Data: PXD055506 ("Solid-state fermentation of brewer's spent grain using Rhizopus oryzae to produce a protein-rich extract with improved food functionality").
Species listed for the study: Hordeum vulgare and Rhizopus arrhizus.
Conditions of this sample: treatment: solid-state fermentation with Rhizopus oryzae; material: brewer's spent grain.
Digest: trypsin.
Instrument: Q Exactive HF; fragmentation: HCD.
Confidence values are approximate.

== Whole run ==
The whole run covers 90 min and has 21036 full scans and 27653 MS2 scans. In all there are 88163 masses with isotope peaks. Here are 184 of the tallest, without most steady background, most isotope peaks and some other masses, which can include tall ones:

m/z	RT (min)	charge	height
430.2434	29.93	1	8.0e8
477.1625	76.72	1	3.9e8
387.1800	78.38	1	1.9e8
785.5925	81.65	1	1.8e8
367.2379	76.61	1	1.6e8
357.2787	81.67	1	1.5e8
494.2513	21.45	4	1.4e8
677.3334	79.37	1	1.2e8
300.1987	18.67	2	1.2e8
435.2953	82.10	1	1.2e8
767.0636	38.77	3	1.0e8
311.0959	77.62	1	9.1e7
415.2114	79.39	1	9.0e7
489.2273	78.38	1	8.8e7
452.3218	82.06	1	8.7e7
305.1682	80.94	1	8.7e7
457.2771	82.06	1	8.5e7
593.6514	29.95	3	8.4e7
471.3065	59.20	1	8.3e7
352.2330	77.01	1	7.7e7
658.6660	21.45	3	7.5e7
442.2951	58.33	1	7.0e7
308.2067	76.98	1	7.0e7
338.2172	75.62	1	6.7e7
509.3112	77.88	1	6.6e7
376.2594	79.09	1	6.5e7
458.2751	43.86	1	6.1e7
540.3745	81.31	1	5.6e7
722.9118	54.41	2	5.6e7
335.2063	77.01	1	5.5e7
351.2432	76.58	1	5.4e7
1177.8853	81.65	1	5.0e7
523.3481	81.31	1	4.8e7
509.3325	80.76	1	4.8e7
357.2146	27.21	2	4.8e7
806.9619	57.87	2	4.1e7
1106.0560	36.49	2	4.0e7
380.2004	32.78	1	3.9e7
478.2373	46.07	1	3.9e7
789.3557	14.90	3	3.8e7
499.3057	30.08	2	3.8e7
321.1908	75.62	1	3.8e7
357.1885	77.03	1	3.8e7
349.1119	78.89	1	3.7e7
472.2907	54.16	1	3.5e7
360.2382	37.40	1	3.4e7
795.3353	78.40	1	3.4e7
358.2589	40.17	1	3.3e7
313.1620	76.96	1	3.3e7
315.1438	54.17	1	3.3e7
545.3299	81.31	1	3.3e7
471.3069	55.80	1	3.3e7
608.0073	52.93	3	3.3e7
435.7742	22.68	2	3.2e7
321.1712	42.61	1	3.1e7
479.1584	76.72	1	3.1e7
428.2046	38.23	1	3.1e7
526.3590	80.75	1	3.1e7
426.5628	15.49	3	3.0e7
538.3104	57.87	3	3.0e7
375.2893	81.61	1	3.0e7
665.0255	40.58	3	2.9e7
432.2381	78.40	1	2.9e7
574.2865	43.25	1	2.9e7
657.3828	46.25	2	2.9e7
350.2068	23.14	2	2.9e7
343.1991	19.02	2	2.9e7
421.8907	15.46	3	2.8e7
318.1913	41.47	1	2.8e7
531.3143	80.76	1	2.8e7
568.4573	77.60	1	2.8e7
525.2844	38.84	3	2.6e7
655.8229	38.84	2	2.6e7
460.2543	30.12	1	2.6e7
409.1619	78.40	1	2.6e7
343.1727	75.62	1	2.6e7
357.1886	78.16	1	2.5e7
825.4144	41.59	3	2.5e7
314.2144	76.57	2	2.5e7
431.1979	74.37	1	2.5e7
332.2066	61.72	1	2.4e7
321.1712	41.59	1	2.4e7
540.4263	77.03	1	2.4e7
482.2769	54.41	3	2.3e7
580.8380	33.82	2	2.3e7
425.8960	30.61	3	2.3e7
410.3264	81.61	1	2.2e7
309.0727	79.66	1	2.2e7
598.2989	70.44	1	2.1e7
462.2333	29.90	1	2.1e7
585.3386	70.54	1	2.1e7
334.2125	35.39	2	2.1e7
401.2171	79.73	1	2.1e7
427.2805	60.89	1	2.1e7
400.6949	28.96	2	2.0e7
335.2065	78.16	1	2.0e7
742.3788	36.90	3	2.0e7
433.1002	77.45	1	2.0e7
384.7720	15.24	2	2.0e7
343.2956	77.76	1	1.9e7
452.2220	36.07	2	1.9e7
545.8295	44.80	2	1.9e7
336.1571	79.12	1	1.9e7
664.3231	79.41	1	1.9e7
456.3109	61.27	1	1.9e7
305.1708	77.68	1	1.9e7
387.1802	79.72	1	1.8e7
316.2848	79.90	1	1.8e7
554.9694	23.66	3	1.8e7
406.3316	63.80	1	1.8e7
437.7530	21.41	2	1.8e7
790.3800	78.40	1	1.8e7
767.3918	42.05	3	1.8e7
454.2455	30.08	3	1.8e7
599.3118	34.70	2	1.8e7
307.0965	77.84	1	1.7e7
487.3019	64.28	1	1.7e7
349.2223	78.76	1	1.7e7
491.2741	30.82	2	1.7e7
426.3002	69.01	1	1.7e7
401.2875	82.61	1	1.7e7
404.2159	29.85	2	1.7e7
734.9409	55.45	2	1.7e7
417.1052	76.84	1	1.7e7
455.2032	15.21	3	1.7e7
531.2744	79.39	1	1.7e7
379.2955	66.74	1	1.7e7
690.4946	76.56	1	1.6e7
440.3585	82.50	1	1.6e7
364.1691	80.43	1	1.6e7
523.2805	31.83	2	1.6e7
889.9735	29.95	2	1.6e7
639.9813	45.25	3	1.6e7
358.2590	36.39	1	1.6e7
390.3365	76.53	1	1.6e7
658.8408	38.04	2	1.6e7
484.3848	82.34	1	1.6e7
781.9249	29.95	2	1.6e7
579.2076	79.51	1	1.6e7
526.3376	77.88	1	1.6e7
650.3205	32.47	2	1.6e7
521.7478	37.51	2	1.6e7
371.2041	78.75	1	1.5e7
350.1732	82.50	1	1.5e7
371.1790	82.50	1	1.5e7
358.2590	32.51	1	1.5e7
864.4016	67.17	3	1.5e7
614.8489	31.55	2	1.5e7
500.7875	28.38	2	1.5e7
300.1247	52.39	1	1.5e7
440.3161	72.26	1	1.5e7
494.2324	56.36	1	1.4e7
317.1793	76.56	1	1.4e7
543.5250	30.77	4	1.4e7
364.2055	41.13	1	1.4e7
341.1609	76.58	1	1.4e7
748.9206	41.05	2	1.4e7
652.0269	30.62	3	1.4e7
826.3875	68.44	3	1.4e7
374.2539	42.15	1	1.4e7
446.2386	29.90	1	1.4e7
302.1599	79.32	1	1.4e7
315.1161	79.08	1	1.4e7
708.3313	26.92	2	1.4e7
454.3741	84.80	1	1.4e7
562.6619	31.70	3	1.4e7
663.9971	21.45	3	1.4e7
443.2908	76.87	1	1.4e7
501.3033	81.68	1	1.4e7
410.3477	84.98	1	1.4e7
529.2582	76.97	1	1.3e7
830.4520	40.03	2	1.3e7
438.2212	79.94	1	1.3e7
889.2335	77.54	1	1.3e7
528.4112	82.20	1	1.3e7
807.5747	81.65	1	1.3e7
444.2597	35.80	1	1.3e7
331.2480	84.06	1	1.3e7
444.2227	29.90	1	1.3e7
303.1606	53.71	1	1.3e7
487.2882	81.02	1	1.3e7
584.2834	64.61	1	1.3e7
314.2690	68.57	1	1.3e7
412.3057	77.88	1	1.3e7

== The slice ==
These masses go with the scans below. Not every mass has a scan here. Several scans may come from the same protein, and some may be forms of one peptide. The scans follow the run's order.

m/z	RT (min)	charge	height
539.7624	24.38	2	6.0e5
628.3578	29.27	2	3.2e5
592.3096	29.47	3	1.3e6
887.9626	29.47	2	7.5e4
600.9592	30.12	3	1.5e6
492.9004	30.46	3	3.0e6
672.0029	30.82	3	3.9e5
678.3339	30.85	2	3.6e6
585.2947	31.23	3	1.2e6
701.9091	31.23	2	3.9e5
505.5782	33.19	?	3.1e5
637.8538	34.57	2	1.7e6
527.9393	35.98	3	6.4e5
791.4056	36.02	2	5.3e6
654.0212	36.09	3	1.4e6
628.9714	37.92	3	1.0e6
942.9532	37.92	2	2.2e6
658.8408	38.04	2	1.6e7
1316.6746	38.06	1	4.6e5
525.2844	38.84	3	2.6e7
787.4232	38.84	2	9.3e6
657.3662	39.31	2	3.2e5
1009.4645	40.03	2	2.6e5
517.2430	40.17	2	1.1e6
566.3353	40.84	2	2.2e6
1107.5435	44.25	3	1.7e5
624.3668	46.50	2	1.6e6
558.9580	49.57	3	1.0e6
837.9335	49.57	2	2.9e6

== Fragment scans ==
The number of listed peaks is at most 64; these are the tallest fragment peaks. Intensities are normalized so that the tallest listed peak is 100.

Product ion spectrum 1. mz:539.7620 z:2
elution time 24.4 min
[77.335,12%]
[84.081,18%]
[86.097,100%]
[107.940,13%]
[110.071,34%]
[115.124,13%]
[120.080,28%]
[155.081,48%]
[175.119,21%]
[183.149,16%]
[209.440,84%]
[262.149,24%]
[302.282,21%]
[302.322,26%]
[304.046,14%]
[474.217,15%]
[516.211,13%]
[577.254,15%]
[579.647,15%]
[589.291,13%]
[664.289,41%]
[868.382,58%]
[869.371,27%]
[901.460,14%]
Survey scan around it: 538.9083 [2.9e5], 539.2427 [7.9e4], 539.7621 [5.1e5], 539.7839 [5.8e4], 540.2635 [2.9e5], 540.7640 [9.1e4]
Proposed peptides:
- LPGFSADESR (prob. 99%)
Source protein: 4-hydroxy-7-methoxy-3-oxo-3,4-dihydro-2H-1,4-benzoxazin-2-yl glucosidebeta-D-glucosidase (LOC123424957, A0A8I6WH69, Hordeum vulgare)
Assigned peaks: 86.097 is imm. L/I, 120.080 is imm. F, 155.081 is internal-PG, 175.119 is y1, 183.149 is a2, 262.149 is y2, 474.217 is y9-H2O^2, 577.254 is y5, 664.289 is y6, 868.382 is y8

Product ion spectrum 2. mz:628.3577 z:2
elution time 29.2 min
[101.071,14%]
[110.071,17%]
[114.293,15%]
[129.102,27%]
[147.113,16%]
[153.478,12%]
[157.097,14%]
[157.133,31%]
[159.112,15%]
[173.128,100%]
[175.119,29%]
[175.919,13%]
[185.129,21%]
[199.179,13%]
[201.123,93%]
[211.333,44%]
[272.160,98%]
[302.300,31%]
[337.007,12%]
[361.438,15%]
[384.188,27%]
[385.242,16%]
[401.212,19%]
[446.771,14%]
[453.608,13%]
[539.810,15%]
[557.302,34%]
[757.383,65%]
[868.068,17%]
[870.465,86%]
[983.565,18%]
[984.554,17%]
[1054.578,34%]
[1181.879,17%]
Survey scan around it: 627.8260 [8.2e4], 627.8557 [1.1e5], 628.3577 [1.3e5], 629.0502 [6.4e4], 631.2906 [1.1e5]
Proposed peptides:
- TVAIIAEGVPER selected as M+1 (prob. 99%)
Source protein: ATP citrate synthase (G6F51_003119, A0A9P7CEQ4)
Assigned peaks: 129.102 is internal-GV-CO, 157.097 is internal-GV, 157.133 is internal-AI-CO, 173.128 is a2, 175.119 is y1, 185.129 is internal-AI, 201.123 is b2, 272.160 is b3, 384.188 is y3-NH3, 385.242 is b4, 401.212 is y3, 557.302 is y5, 757.383 is y7, 870.465 is y8, 1054.578 is y10

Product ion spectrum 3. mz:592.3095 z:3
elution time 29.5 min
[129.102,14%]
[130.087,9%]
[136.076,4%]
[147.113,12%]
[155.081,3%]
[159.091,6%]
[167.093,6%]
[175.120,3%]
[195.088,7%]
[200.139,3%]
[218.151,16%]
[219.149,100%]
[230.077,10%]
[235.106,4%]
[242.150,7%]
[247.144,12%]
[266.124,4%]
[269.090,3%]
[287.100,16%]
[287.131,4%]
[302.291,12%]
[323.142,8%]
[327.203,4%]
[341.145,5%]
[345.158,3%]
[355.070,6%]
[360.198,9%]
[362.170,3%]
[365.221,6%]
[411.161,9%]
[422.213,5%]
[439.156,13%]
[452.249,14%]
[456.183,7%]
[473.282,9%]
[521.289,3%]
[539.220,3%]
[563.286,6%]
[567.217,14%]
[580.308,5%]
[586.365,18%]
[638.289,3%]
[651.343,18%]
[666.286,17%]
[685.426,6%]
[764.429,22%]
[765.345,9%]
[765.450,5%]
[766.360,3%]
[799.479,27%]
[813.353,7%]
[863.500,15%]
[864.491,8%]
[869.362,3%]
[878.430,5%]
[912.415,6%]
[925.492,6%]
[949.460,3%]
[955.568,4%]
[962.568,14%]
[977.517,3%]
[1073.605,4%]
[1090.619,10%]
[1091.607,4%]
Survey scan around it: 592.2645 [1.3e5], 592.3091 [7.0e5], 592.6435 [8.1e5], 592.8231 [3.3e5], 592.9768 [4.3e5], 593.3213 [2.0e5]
Proposed peptides:
- FVDEGHQVVLAQSFAK (prob. 99%)
Source protein: Aspartate aminotransferase (G6F51_002037, A0A9P7CFQ8)
Assigned peaks: 129.102 is y1-H2O, 130.087 is y1-NH3, 147.113 is y1, 167.093 is internal-GH-CO, 195.088 is internal-GH, 200.139 is y2-H2O, 218.151 is y2, 219.149 is a2, 235.106 is internal-SF, 247.144 is b2, 266.124 is internal-HQ, 327.203 is internal-QVV, 362.170 is b3, 365.221 is y3, 422.213 is internal-GHQV, 439.156 is internal-DEGH, 452.249 is y4, 473.282 is y9-NH3^2, 563.286 is y5-NH3, 580.308 is y5, 651.343 is y6, 764.429 is y7, 813.353 is b7, 863.500 is y8, 912.415 is b8, 962.568 is y9, 1073.605 is y10-NH3, 1090.619 is y10

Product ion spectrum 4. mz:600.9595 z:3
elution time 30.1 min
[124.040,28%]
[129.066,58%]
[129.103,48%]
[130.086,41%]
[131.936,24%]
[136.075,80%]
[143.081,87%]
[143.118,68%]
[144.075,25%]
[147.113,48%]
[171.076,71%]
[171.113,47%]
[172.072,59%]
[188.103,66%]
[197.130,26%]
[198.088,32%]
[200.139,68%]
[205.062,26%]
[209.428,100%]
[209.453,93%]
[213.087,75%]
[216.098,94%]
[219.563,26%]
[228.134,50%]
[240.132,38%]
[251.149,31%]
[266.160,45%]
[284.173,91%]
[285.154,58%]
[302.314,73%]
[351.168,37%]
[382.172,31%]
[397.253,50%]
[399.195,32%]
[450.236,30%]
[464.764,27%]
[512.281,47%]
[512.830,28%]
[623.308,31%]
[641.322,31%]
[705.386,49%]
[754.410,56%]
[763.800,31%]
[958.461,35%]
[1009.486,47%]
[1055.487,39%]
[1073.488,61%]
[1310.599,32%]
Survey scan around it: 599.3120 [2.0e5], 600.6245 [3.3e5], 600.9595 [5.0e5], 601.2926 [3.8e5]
Proposed peptides:
- NTNGLNIDGM[Oxidation]LEDLHK selected as M+1 (prob. 99%)
Source protein: Aspartate aminotransferase (G6F51_002037, A0A9P7CFQ8)
Assigned peaks: 129.103 is y1-H2O, 130.086 is y1-NH3, 147.113 is y1, 188.103 is a2, 198.088 is b2-H2O, 216.098 is b2, 266.160 is y2-H2O, 284.173 is y2, 285.154 is internal-NGL, 397.253 is y3, 399.195 is internal-NGLN, 512.281 is y4, 623.308 is y5-H2O, 641.322 is y5, 754.410 is y6, 958.461 is y8, 1009.486 is y9-CH4SO, 1055.487 is y9-H2O, 1073.488 is y9

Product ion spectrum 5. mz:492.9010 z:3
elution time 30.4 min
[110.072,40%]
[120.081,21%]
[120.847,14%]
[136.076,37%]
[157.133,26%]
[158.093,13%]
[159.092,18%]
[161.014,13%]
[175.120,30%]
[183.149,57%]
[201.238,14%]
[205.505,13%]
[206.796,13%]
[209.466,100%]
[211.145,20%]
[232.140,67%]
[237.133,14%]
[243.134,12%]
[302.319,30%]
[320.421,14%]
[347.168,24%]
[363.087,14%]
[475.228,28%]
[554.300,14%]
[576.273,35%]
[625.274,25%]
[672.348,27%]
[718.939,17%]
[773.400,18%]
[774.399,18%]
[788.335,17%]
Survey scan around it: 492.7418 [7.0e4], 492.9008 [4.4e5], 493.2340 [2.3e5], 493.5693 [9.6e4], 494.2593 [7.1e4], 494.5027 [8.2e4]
Proposed peptides:
- SDWHVYLTQDGR (prob. 99%)
Source protein: Aspartate aminotransferase (G6F51_002037, A0A9P7CFQ8)
Assigned peaks: 110.072 is imm. H, 136.076 is imm. Y, 158.093 is y1-NH3, 159.092 is imm. W, 175.120 is y1, 232.140 is y2, 237.133 is internal-HV, 347.168 is y3, 475.228 is y4, 576.273 is y5, 625.274 is b5, 788.335 is b6

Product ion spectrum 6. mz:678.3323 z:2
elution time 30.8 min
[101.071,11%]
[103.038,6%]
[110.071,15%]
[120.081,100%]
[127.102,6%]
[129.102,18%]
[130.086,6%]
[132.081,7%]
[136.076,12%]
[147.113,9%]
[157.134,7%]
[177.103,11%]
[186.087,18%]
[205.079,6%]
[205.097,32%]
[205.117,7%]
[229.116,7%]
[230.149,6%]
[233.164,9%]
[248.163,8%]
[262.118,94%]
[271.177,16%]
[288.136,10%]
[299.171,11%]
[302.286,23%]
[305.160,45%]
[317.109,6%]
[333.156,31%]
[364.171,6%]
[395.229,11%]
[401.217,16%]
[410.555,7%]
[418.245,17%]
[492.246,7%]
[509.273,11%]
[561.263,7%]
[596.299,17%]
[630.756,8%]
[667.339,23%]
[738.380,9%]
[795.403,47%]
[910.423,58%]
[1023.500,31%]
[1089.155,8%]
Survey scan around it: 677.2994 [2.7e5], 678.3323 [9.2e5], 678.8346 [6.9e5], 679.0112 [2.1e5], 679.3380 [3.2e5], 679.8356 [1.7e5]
Proposed peptides:
- FGGALDGAASNFTK (prob. 99%)
Source protein: ATP citrate synthase (G6F51_003119, A0A9P7CEQ4)
Assigned peaks: 120.081 is imm. F, 129.102 is y1-H2O, 130.086 is y1-NH3, 147.113 is y1, 177.103 is a2, 186.087 is internal-GGA, 205.097 is b2, 229.116 is internal-LD, 230.149 is y2-H2O, 248.163 is y2, 262.118 is b3, 299.171 is internal-GGAL, 305.160 is a4, 333.156 is b4, 395.229 is y3, 492.246 is y4-NH3, 509.273 is y4, 561.263 is b6, 596.299 is y5, 667.339 is y6, 738.380 is y7, 795.403 is y8, 910.423 is y9, 1023.500 is y10

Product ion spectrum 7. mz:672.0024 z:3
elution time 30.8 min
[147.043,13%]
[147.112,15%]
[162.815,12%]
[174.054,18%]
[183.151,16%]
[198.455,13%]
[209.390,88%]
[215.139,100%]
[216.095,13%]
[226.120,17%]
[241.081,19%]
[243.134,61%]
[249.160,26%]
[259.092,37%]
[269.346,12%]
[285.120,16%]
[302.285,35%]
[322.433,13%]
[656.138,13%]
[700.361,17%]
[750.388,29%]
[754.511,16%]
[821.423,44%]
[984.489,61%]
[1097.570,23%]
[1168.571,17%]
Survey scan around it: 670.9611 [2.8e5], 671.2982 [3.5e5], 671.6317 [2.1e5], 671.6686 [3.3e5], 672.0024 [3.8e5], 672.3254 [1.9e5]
Proposed peptides:
- IEEELGSSAIYAGENFRK selected as M+1 (prob. 90%)
Source protein: a variant or close relative of phosphopyruvate hydratase (G6F51_003709, A0A9P6YH71)
Assigned peaks: 147.112 is y1, 215.139 is a2, 241.081 is internal-EE-H2O, 243.134 is b2, 259.092 is internal-EE, 750.388 is y6, 821.423 is y7, 984.489 is y8, 1097.570 is y9

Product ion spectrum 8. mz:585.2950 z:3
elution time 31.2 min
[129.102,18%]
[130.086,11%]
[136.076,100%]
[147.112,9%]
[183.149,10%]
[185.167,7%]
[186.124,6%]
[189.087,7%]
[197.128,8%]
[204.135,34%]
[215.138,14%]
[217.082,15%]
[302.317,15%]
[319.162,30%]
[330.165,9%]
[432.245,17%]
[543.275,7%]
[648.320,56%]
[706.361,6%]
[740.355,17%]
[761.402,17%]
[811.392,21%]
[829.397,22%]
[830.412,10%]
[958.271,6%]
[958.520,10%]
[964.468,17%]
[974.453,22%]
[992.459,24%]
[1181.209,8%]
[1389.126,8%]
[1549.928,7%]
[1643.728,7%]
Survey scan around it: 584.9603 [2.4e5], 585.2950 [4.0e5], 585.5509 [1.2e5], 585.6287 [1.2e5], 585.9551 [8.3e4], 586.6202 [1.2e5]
Proposed peptides:
- ELTREEAYISELDGK selected as M+1 (prob. 99%)
Source protein: ATP citrate synthase (G6F51_003119, A0A9P7CEQ4)
Assigned peaks: 129.102 is y1-H2O, 130.086 is y1-NH3, 136.076 is imm. Y, 147.112 is y1, 186.124 is y2-H2O, 189.087 is internal-SE-CO, 204.135 is y2, 215.138 is a2, 217.082 is internal-SE, 319.162 is y3, 330.165 is internal-ISE, 432.245 is y4, 543.275 is y5-H2O, 648.320 is y6, 740.355 is b6-H2O, 761.402 is y7, 811.392 is b7-H2O, 829.397 is b7, 964.468 is a8, 974.453 is b8-H2O, 992.459 is b8

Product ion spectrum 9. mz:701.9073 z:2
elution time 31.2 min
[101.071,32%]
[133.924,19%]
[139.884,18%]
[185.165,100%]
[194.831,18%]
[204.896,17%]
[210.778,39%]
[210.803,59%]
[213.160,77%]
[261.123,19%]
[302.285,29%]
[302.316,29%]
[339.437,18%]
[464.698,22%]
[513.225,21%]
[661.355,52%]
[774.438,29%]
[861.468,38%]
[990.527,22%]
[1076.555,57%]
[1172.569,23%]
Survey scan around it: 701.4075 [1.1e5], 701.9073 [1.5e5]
Proposed peptides:
- LVISQSISGTGALR selected as M+1 (prob. 90%)
Source protein: Aspartate aminotransferase (G6F51_002037, A0A9P7CFQ8)
Assigned peaks: 101.071 is imm. Q, 185.165 is a2, 213.160 is b2, 661.355 is y7, 774.438 is y8, 861.468 is y9, 1076.555 is y11

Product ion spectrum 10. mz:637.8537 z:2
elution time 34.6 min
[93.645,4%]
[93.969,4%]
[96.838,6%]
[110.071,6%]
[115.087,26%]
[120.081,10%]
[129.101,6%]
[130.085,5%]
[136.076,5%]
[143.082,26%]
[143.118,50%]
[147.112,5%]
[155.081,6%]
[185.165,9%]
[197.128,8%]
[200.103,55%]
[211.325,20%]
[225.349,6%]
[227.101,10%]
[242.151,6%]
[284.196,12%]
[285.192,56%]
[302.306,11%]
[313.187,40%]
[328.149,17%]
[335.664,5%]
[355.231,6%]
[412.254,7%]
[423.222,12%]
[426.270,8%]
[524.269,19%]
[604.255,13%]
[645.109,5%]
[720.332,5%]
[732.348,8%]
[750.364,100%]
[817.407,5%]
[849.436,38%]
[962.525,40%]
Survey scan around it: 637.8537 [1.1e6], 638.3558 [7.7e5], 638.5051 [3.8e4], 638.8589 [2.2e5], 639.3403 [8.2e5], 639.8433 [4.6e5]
Proposed peptides:
- AAGIIVPETFEK (prob. 99%)
Source protein: ATP citrate synthase (G6F51_003119, A0A9P7CEQ4)
Assigned peaks: 115.087 is a2, 120.081 is imm. F, 129.101 is y1-H2O, 130.085 is y1-NH3, 143.082 is b2, 147.112 is y1, 197.128 is internal-VP, 200.103 is b3, 227.101 is internal-PE, 242.151 is internal-AGI, 284.196 is internal-GII, 285.192 is a4, 313.187 is b4, 328.149 is internal-PET, 355.231 is internal-AGII, 423.222 is y3, 426.270 is b5, 524.269 is y4, 604.255 is internal-PETFE, 732.348 is y6-H2O, 750.364 is y6, 849.436 is y7, 962.525 is y8

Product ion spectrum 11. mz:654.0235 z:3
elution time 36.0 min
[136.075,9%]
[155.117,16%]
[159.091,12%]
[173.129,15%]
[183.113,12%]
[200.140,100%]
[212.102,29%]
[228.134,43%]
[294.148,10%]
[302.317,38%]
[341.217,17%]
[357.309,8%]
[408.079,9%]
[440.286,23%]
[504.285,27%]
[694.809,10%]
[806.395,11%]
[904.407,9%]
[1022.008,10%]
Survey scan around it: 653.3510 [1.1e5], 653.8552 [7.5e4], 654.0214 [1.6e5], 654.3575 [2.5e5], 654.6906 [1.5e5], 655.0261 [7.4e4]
Proposed peptides:
- NIIVPNPTWGNHIPIM[Oxidation]K (prob. 85%)
Source protein: Aspartate aminotransferase (G6F51_002037, A0A9P7CFQ8)
Assigned peaks: 159.091 is imm. W, 200.140 is a2, 212.102 is internal-PN, 228.134 is b2, 294.148 is y2, 341.217 is b3, 440.286 is b4, 504.285 is y4

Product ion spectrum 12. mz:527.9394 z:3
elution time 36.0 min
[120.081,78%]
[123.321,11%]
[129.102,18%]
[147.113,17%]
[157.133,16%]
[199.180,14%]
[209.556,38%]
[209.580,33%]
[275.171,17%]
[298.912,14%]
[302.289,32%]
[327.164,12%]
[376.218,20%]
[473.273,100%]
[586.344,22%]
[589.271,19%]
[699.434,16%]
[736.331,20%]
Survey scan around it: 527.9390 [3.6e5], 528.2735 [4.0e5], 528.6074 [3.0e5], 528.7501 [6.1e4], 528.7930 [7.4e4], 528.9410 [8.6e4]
Proposed peptides:
- LAM[Oxidation]QEFM[Oxidation]ILPTGAK (prob. 99%)
Source protein: phosphopyruvate hydratase (G6F51_003709, A0A9P6YH71)
Assigned peaks: 120.081 is imm. F, 129.102 is y1-H2O, 147.113 is y1, 157.133 is a2, 275.171 is y3, 327.164 is internal-PTGA, 376.218 is y4, 473.273 is y5, 586.344 is y6, 589.271 is b5, 699.434 is y7, 736.331 is b6

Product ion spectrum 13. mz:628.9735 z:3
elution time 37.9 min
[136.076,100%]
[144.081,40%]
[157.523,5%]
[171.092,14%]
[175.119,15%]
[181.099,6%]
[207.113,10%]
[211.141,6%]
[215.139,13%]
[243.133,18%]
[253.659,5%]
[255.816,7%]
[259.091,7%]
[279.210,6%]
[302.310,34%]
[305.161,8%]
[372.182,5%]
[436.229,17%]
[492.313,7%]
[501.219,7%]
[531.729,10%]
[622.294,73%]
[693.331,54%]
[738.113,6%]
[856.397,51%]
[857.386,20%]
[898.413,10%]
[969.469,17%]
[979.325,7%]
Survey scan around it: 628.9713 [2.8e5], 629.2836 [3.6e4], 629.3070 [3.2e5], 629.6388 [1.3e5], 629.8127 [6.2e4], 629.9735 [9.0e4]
Proposed peptides:
- IEEELGSSAIYAGENFR (prob. 99%)
Source protein: a variant or close relative of phosphopyruvate hydratase (G6F51_003709, A0A9P6YH71)
Assigned peaks: 136.076 is imm. Y, 175.119 is y1, 215.139 is a2, 243.133 is b2, 259.091 is internal-EE, 305.161 is y2-NH3, 436.229 is y3, 501.219 is b4, 622.294 is y5, 693.331 is y6, 856.397 is y7, 898.413 is b9-H2O, 969.469 is y8

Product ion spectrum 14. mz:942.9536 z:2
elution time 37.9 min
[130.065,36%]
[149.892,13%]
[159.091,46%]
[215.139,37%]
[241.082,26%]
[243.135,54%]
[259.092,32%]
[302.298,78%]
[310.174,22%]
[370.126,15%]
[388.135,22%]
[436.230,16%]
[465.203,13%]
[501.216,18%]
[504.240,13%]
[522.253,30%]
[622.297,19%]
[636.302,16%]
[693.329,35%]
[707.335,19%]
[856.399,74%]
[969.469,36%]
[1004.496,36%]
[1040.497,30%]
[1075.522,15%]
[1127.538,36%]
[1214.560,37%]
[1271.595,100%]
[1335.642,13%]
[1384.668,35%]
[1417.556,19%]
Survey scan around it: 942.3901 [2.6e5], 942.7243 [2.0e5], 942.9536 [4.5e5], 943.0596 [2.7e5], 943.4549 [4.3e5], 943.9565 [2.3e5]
Same neutral mass as scan 13, in a different charge state and at about the same time. Shared peaks include that scan's b2, b4, y3, y5, y6, y7 and y8.
Proposed peptides:
- IEEELGSSAIYAGENFR (prob. 99%)
Source protein: a variant or close relative of phosphopyruvate hydratase (G6F51_003709, A0A9P6YH71)
Assigned peaks: 215.139 is a2, 241.082 is internal-EE-H2O, 243.135 is b2, 259.092 is internal-EE, 370.126 is internal-EEE-H2O, 388.135 is internal-EEE, 436.230 is y3, 501.216 is b4, 622.297 is y5, 636.302 is y12^2, 693.329 is y6, 856.399 is y7, 969.469 is y8, 1040.497 is y9, 1127.538 is y10, 1214.560 is y11, 1271.595 is y12, 1384.668 is y13

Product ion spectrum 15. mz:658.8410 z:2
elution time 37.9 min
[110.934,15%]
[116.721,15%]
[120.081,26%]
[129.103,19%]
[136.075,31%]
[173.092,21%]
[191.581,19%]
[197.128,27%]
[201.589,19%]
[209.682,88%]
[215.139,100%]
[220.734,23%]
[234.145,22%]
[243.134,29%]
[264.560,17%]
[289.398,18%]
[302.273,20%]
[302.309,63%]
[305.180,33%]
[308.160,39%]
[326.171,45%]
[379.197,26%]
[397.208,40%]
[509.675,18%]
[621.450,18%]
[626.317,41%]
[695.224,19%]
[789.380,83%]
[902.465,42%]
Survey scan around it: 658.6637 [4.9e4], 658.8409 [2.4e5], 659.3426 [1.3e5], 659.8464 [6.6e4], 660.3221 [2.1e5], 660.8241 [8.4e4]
Proposed peptides:
- ELTALYSSFASK (prob. 99%)
Source protein: phosphopyruvate hydratase (G6F51_003709, A0A9P6YH71)
Assigned peaks: 120.081 is imm. F, 129.103 is y1-H2O, 136.075 is imm. Y, 173.092 is internal-TA, 215.139 is a2, 234.145 is y2, 243.134 is b2, 305.180 is y3, 326.171 is b3-H2O, 397.208 is b4-H2O, 626.317 is y6, 789.380 is y7, 902.465 is y8

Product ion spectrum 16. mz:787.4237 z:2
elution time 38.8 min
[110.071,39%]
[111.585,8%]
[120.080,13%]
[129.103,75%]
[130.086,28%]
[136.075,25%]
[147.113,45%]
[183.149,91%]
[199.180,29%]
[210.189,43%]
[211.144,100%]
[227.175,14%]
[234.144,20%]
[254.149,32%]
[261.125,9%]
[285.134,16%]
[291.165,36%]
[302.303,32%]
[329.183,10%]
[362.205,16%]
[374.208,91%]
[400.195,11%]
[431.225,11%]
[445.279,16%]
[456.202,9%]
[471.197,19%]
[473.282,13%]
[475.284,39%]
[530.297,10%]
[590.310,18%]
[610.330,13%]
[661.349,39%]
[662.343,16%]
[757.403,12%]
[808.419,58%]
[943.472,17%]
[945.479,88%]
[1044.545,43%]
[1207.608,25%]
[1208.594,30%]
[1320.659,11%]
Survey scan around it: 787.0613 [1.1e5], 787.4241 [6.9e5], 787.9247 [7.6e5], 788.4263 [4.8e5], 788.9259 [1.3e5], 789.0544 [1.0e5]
Proposed peptides:
- GVPLYVHFADLAGSK (prob. 99%)
Source protein: phosphopyruvate hydratase (G6F51_003709, A0A9P6YH71)
Assigned peaks: 110.071 is imm. H, 120.080 is imm. F, 129.103 is a2, 130.086 is y1-NH3, 136.075 is imm. Y, 147.113 is y1, 183.149 is internal-PL-CO, 211.144 is internal-PL, 234.144 is y2, 254.149 is b3, 285.134 is internal-HF, 291.165 is y3, 329.183 is internal-LAGS, 362.205 is y4, 374.208 is internal-PLY, 400.195 is internal-YVH, 471.197 is internal-HFAD, 475.284 is y5, 530.297 is b5, 590.310 is y6, 610.330 is internal-PLYVH, 661.349 is y7, 757.403 is internal-PLYVHF, 808.419 is y8, 945.479 is y9, 1044.545 is y10, 1207.608 is y11

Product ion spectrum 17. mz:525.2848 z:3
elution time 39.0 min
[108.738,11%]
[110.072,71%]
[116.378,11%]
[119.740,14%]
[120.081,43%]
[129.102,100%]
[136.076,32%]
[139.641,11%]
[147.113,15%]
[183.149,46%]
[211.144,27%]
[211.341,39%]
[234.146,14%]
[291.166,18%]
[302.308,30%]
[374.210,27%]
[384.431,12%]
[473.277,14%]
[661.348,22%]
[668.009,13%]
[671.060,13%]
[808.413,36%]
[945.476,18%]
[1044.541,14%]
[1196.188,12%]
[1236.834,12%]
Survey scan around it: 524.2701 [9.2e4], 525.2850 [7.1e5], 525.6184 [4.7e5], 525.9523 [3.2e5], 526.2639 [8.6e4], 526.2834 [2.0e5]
Same neutral mass as scan 16, at another charge and at about the same time. The peaks in common include scan 16's y1, y2, y3, y7, y8, y9 and y10.
Proposed peptides:
- GVPLYVHFADLAGSK (prob. 99%)
Source protein: phosphopyruvate hydratase (G6F51_003709, A0A9P6YH71)
Assigned peaks: 110.072 is imm. H, 120.081 is imm. F, 129.102 is a2, 136.076 is imm. Y, 147.113 is y1, 183.149 is internal-PL-CO, 211.144 is internal-PL, 234.146 is y2, 291.166 is y3, 473.277 is internal-VPLY, 661.348 is y7, 808.413 is y8, 945.476 is y9, 1044.541 is y10

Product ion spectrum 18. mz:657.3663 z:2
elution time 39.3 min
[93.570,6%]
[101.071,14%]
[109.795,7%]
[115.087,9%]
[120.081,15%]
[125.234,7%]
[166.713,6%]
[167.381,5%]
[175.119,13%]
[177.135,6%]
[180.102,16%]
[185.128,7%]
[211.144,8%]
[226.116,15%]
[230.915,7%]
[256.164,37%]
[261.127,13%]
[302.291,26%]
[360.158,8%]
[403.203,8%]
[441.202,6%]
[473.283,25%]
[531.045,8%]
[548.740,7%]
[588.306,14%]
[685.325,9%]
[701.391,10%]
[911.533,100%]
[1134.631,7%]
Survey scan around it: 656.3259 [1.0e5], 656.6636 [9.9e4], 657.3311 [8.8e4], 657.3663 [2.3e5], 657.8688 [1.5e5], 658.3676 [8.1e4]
Proposed peptides:
- AAIM[Oxidation]PLLDLGQR (prob. 99%)
Source protein: Uncharacterized protein (G6F64_003356, A0A9P6XEK8)
Assigned peaks: 101.071 is imm. Q, 115.087 is a2, 175.119 is y1, 185.128 is internal-AI, 211.144 is internal-PL, 256.164 is b3, 261.127 is internal-IM[Oxidation], 403.203 is b4, 473.283 is y4, 588.306 is y5, 701.391 is y6, 911.533 is y8

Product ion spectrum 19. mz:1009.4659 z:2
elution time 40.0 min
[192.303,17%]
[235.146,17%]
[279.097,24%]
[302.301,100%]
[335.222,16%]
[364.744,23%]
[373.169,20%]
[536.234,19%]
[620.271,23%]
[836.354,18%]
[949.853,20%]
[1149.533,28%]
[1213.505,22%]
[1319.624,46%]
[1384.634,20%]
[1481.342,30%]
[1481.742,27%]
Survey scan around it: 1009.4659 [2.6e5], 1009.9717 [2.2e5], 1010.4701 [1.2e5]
Proposed peptides:
- GSIDYVGINQYTSYYM[Oxidation]K (prob. 90%)
Source protein: 4-hydroxy-7-methoxy-3-oxo-3,4-dihydro-2H-1,4-benzoxazin-2-yl glucosidebeta-D-glucosidase (LOC123424957, A0A8I6WH69, Hordeum vulgare)
Assigned peaks: 373.169 is b4, 536.234 is b5, 620.271 is y4, 1213.505 is y9, 1319.624 is y11-CH4SO

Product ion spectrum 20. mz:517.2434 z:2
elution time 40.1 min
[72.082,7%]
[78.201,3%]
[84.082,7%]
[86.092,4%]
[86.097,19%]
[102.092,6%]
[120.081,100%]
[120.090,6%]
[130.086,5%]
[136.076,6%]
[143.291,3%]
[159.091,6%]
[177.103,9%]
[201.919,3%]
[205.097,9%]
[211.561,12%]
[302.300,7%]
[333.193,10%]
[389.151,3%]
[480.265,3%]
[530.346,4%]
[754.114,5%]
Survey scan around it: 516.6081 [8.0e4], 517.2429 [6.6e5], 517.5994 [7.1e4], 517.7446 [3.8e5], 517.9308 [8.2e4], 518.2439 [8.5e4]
Proposed peptides:
- FGGYEFWK (prob. 90%)
Source protein: Mitochondrial phosphate carrier protein (G6F51_002813, A0A9P7CE81)
Assigned peaks: 84.082 is imm. K-NH3, 120.081 is imm. F, 130.086 is y1-NH3, 136.076 is imm. Y, 159.091 is imm. W, 177.103 is a2, 205.097 is b2, 333.193 is y2, 480.265 is y3

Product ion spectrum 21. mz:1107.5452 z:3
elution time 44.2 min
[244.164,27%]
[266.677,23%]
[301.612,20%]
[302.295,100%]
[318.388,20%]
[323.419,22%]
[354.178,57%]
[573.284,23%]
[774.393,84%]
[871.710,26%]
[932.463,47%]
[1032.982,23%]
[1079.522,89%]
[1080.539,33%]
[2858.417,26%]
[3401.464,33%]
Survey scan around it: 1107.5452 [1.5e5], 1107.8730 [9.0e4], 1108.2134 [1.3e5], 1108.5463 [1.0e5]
Proposed peptides:
- ASEIATPQQPSGASGNLFQDQIFGTPSGTSTPK selected as M+1 (prob. 60%)
Source protein: ATP citrate synthase (G6F51_003119, A0A9P7CEQ4), if the peptide is right
Assigned peaks: 244.164 is y2, 354.178 is internal-PQQ, 573.284 is b6, 774.393 is y8, 932.463 is y10, 1032.982 is y20-NH3^2, 1079.522 is y11

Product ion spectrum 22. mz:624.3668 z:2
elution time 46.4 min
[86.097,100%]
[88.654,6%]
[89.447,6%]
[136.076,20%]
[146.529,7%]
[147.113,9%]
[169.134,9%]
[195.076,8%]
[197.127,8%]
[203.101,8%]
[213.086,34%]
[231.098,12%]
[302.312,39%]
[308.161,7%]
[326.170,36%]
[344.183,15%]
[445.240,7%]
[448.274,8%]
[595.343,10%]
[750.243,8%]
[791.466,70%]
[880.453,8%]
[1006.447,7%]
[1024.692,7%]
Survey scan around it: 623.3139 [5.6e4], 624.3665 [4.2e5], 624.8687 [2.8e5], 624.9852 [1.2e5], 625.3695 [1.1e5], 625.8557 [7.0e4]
Proposed peptides:
- ETLIPVFTSLK (prob. 99%)
Source protein: ATP citrate synthase (G6F51_003119, A0A9P7CEQ4)
Assigned peaks: 86.097 is imm. L/I, 147.113 is y1, 169.134 is internal-PV-CO, 197.127 is internal-PV, 203.101 is a2, 213.086 is b2-H2O, 231.098 is b2, 326.170 is b3-H2O, 344.183 is b3, 448.274 is y4, 595.343 is y5, 791.466 is y7

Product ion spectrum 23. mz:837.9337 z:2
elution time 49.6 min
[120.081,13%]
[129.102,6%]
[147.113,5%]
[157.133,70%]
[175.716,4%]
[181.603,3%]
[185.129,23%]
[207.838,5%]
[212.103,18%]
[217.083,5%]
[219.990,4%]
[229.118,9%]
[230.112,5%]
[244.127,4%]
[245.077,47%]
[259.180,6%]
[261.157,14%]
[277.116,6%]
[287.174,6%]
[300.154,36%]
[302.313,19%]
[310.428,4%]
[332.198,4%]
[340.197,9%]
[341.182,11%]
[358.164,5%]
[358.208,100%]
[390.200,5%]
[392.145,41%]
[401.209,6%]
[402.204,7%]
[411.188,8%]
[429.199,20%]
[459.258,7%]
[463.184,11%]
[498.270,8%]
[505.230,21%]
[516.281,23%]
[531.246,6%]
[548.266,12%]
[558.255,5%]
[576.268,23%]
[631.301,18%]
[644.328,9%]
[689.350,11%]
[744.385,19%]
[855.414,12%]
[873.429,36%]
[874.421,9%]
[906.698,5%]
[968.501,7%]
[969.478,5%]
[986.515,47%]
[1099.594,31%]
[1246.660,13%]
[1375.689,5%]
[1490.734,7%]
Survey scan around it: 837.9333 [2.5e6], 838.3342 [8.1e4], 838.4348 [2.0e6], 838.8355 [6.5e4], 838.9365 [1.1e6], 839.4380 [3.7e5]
Proposed peptides:
- AIDEFLIELDGTPNK (prob. 99%)
Source protein: phosphopyruvate hydratase (G6F51_003709, A0A9P6YH71)
Assigned peaks: 120.081 is imm. F, 129.102 is y1-H2O, 147.113 is y1, 157.133 is a2, 185.129 is b2, 212.103 is internal-PN, 217.083 is internal-DE-CO, 229.118 is internal-ID, 244.127 is y2-NH3, 245.077 is internal-DE, 261.157 is y2, 277.116 is internal-EF, 300.154 is b3, 340.197 is y3-H2O, 341.182 is y3-NH3, 358.164 is internal-IDE, 358.208 is y3, 390.200 is internal-EFL, 392.145 is internal-DEF, 411.188 is b4-H2O, 429.199 is b4, 459.258 is y4, 498.270 is y5-H2O, 505.230 is internal-IDEF, 516.281 is y5, 558.255 is b5-H2O, 576.268 is b5, 631.301 is y6, 689.350 is b6, 744.385 is y7, 855.414 is y8-H2O, 873.429 is y8, 968.501 is y9-H2O, 969.478 is y9-NH3, 986.515 is y9, 1099.594 is y10, 1246.660 is y11, 1375.689 is y12, 1490.734 is y13

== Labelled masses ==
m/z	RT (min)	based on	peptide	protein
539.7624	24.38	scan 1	LPGFSADESR	4-hydroxy-7-methoxy-3-oxo-3,4-dihydro-2H-1,4-benzoxazin-2-yl glucosidebeta-D-glucosidase (A0A8I6WH69)
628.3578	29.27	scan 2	TVAIIAEGVPER selected as M+1	ATP citrate synthase (A0A9P7CEQ4)
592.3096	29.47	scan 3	FVDEGHQVVLAQSFAK	Aspartate aminotransferase (A0A9P7CFQ8)
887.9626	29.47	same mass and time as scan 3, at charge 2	FVDEGHQVVLAQSFAK	Aspartate aminotransferase (A0A9P7CFQ8)
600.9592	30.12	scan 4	NTNGLNIDGM[Oxidation]LEDLHK selected as M+1	Aspartate aminotransferase (A0A9P7CFQ8)
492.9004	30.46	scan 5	SDWHVYLTQDGR	Aspartate aminotransferase (A0A9P7CFQ8)
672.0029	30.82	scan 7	IEEELGSSAIYAGENFRK selected as M+1	a variant or close relative of phosphopyruvate hydratase (A0A9P6YH71)
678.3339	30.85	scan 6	FGGALDGAASNFTK	ATP citrate synthase (A0A9P7CEQ4)
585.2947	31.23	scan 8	ELTREEAYISELDGK selected as M+1	ATP citrate synthase (A0A9P7CEQ4)
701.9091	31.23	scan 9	LVISQSISGTGALR selected as M+1	Aspartate aminotransferase (A0A9P7CFQ8)
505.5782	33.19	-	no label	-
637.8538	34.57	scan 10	AAGIIVPETFEK	ATP citrate synthase (A0A9P7CEQ4)
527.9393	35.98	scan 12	LAM[Oxidation]QEFM[Oxidation]ILPTGAK	phosphopyruvate hydratase (A0A9P6YH71)
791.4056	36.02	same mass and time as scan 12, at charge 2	LAM[Oxidation]QEFM[Oxidation]ILPTGAK	phosphopyruvate hydratase (A0A9P6YH71)
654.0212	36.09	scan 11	NIIVPNPTWGNHIPIM[Oxidation]K	Aspartate aminotransferase (A0A9P7CFQ8)
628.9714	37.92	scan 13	IEEELGSSAIYAGENFR	a variant or close relative of phosphopyruvate hydratase (A0A9P6YH71)
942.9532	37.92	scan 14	IEEELGSSAIYAGENFR	a variant or close relative of phosphopyruvate hydratase (A0A9P6YH71)
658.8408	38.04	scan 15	ELTALYSSFASK	phosphopyruvate hydratase (A0A9P6YH71)
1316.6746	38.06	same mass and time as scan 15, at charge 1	ELTALYSSFASK	phosphopyruvate hydratase (A0A9P6YH71)
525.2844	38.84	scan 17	GVPLYVHFADLAGSK	phosphopyruvate hydratase (A0A9P6YH71)
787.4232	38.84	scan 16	GVPLYVHFADLAGSK	phosphopyruvate hydratase (A0A9P6YH71)
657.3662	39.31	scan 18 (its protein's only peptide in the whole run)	AAIM[Oxidation]PLLDLGQR	Uncharacterized protein (A0A9P6XEK8) (rests on one peptide)
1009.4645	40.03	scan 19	GSIDYVGINQYTSYYM[Oxidation]K	4-hydroxy-7-methoxy-3-oxo-3,4-dihydro-2H-1,4-benzoxazin-2-yl glucosidebeta-D-glucosidase (A0A8I6WH69)
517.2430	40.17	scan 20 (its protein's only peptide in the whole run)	FGGYEFWK	Mitochondrial phosphate carrier protein (A0A9P7CE81) (rests on one peptide)
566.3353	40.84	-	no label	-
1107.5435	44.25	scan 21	ASEIATPQQPSGASGNLFQDQIFGTPSGTSTPK selected as M+1 (uncertain)	ATP citrate synthase (A0A9P7CEQ4), if the peptide is right
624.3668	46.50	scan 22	ETLIPVFTSLK	ATP citrate synthase (A0A9P7CEQ4)
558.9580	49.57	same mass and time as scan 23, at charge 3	AIDEFLIELDGTPNK	phosphopyruvate hydratase (A0A9P6YH71)
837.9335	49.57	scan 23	AIDEFLIELDGTPNK	phosphopyruvate hydratase (A0A9P6YH71)

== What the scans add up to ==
- Scans 1 and 19: 2 peptides of 4-hydroxy-7-methoxy-3-oxo-3,4-dihydro-2H-1,4-benzoxazin-2-yl glucosidebeta-D-glucosidase (LOC123424957, A0A8I6WH69, Hordeum vulgare). These scans cover residues 322-331 and 335-351 of its 510 residues.
- Scans 2, 6, 8, 10 and 22: 5 peptides of ATP citrate synthase (G6F51_003119, A0A9P7CEQ4). These scans cover residues 296-310, 595-605, 642-653, 830-841 and 984-997 of its 1166 residues. Scan 21 may belong here too.
- Scans 3, 4, 5, 9 and 11: 5 peptides of Aspartate aminotransferase (G6F51_002037, A0A9P7CFQ8). These scans cover residues 117-130, 145-161, 176-191, 255-270 and 388-399 of its 423 residues.
- Scans 7, 12, 13, 14, 15, 16, 17 and 23: 6 peptides of phosphopyruvate hydratase (G6F51_003709, A0A9P6YH71) or of its close relatives.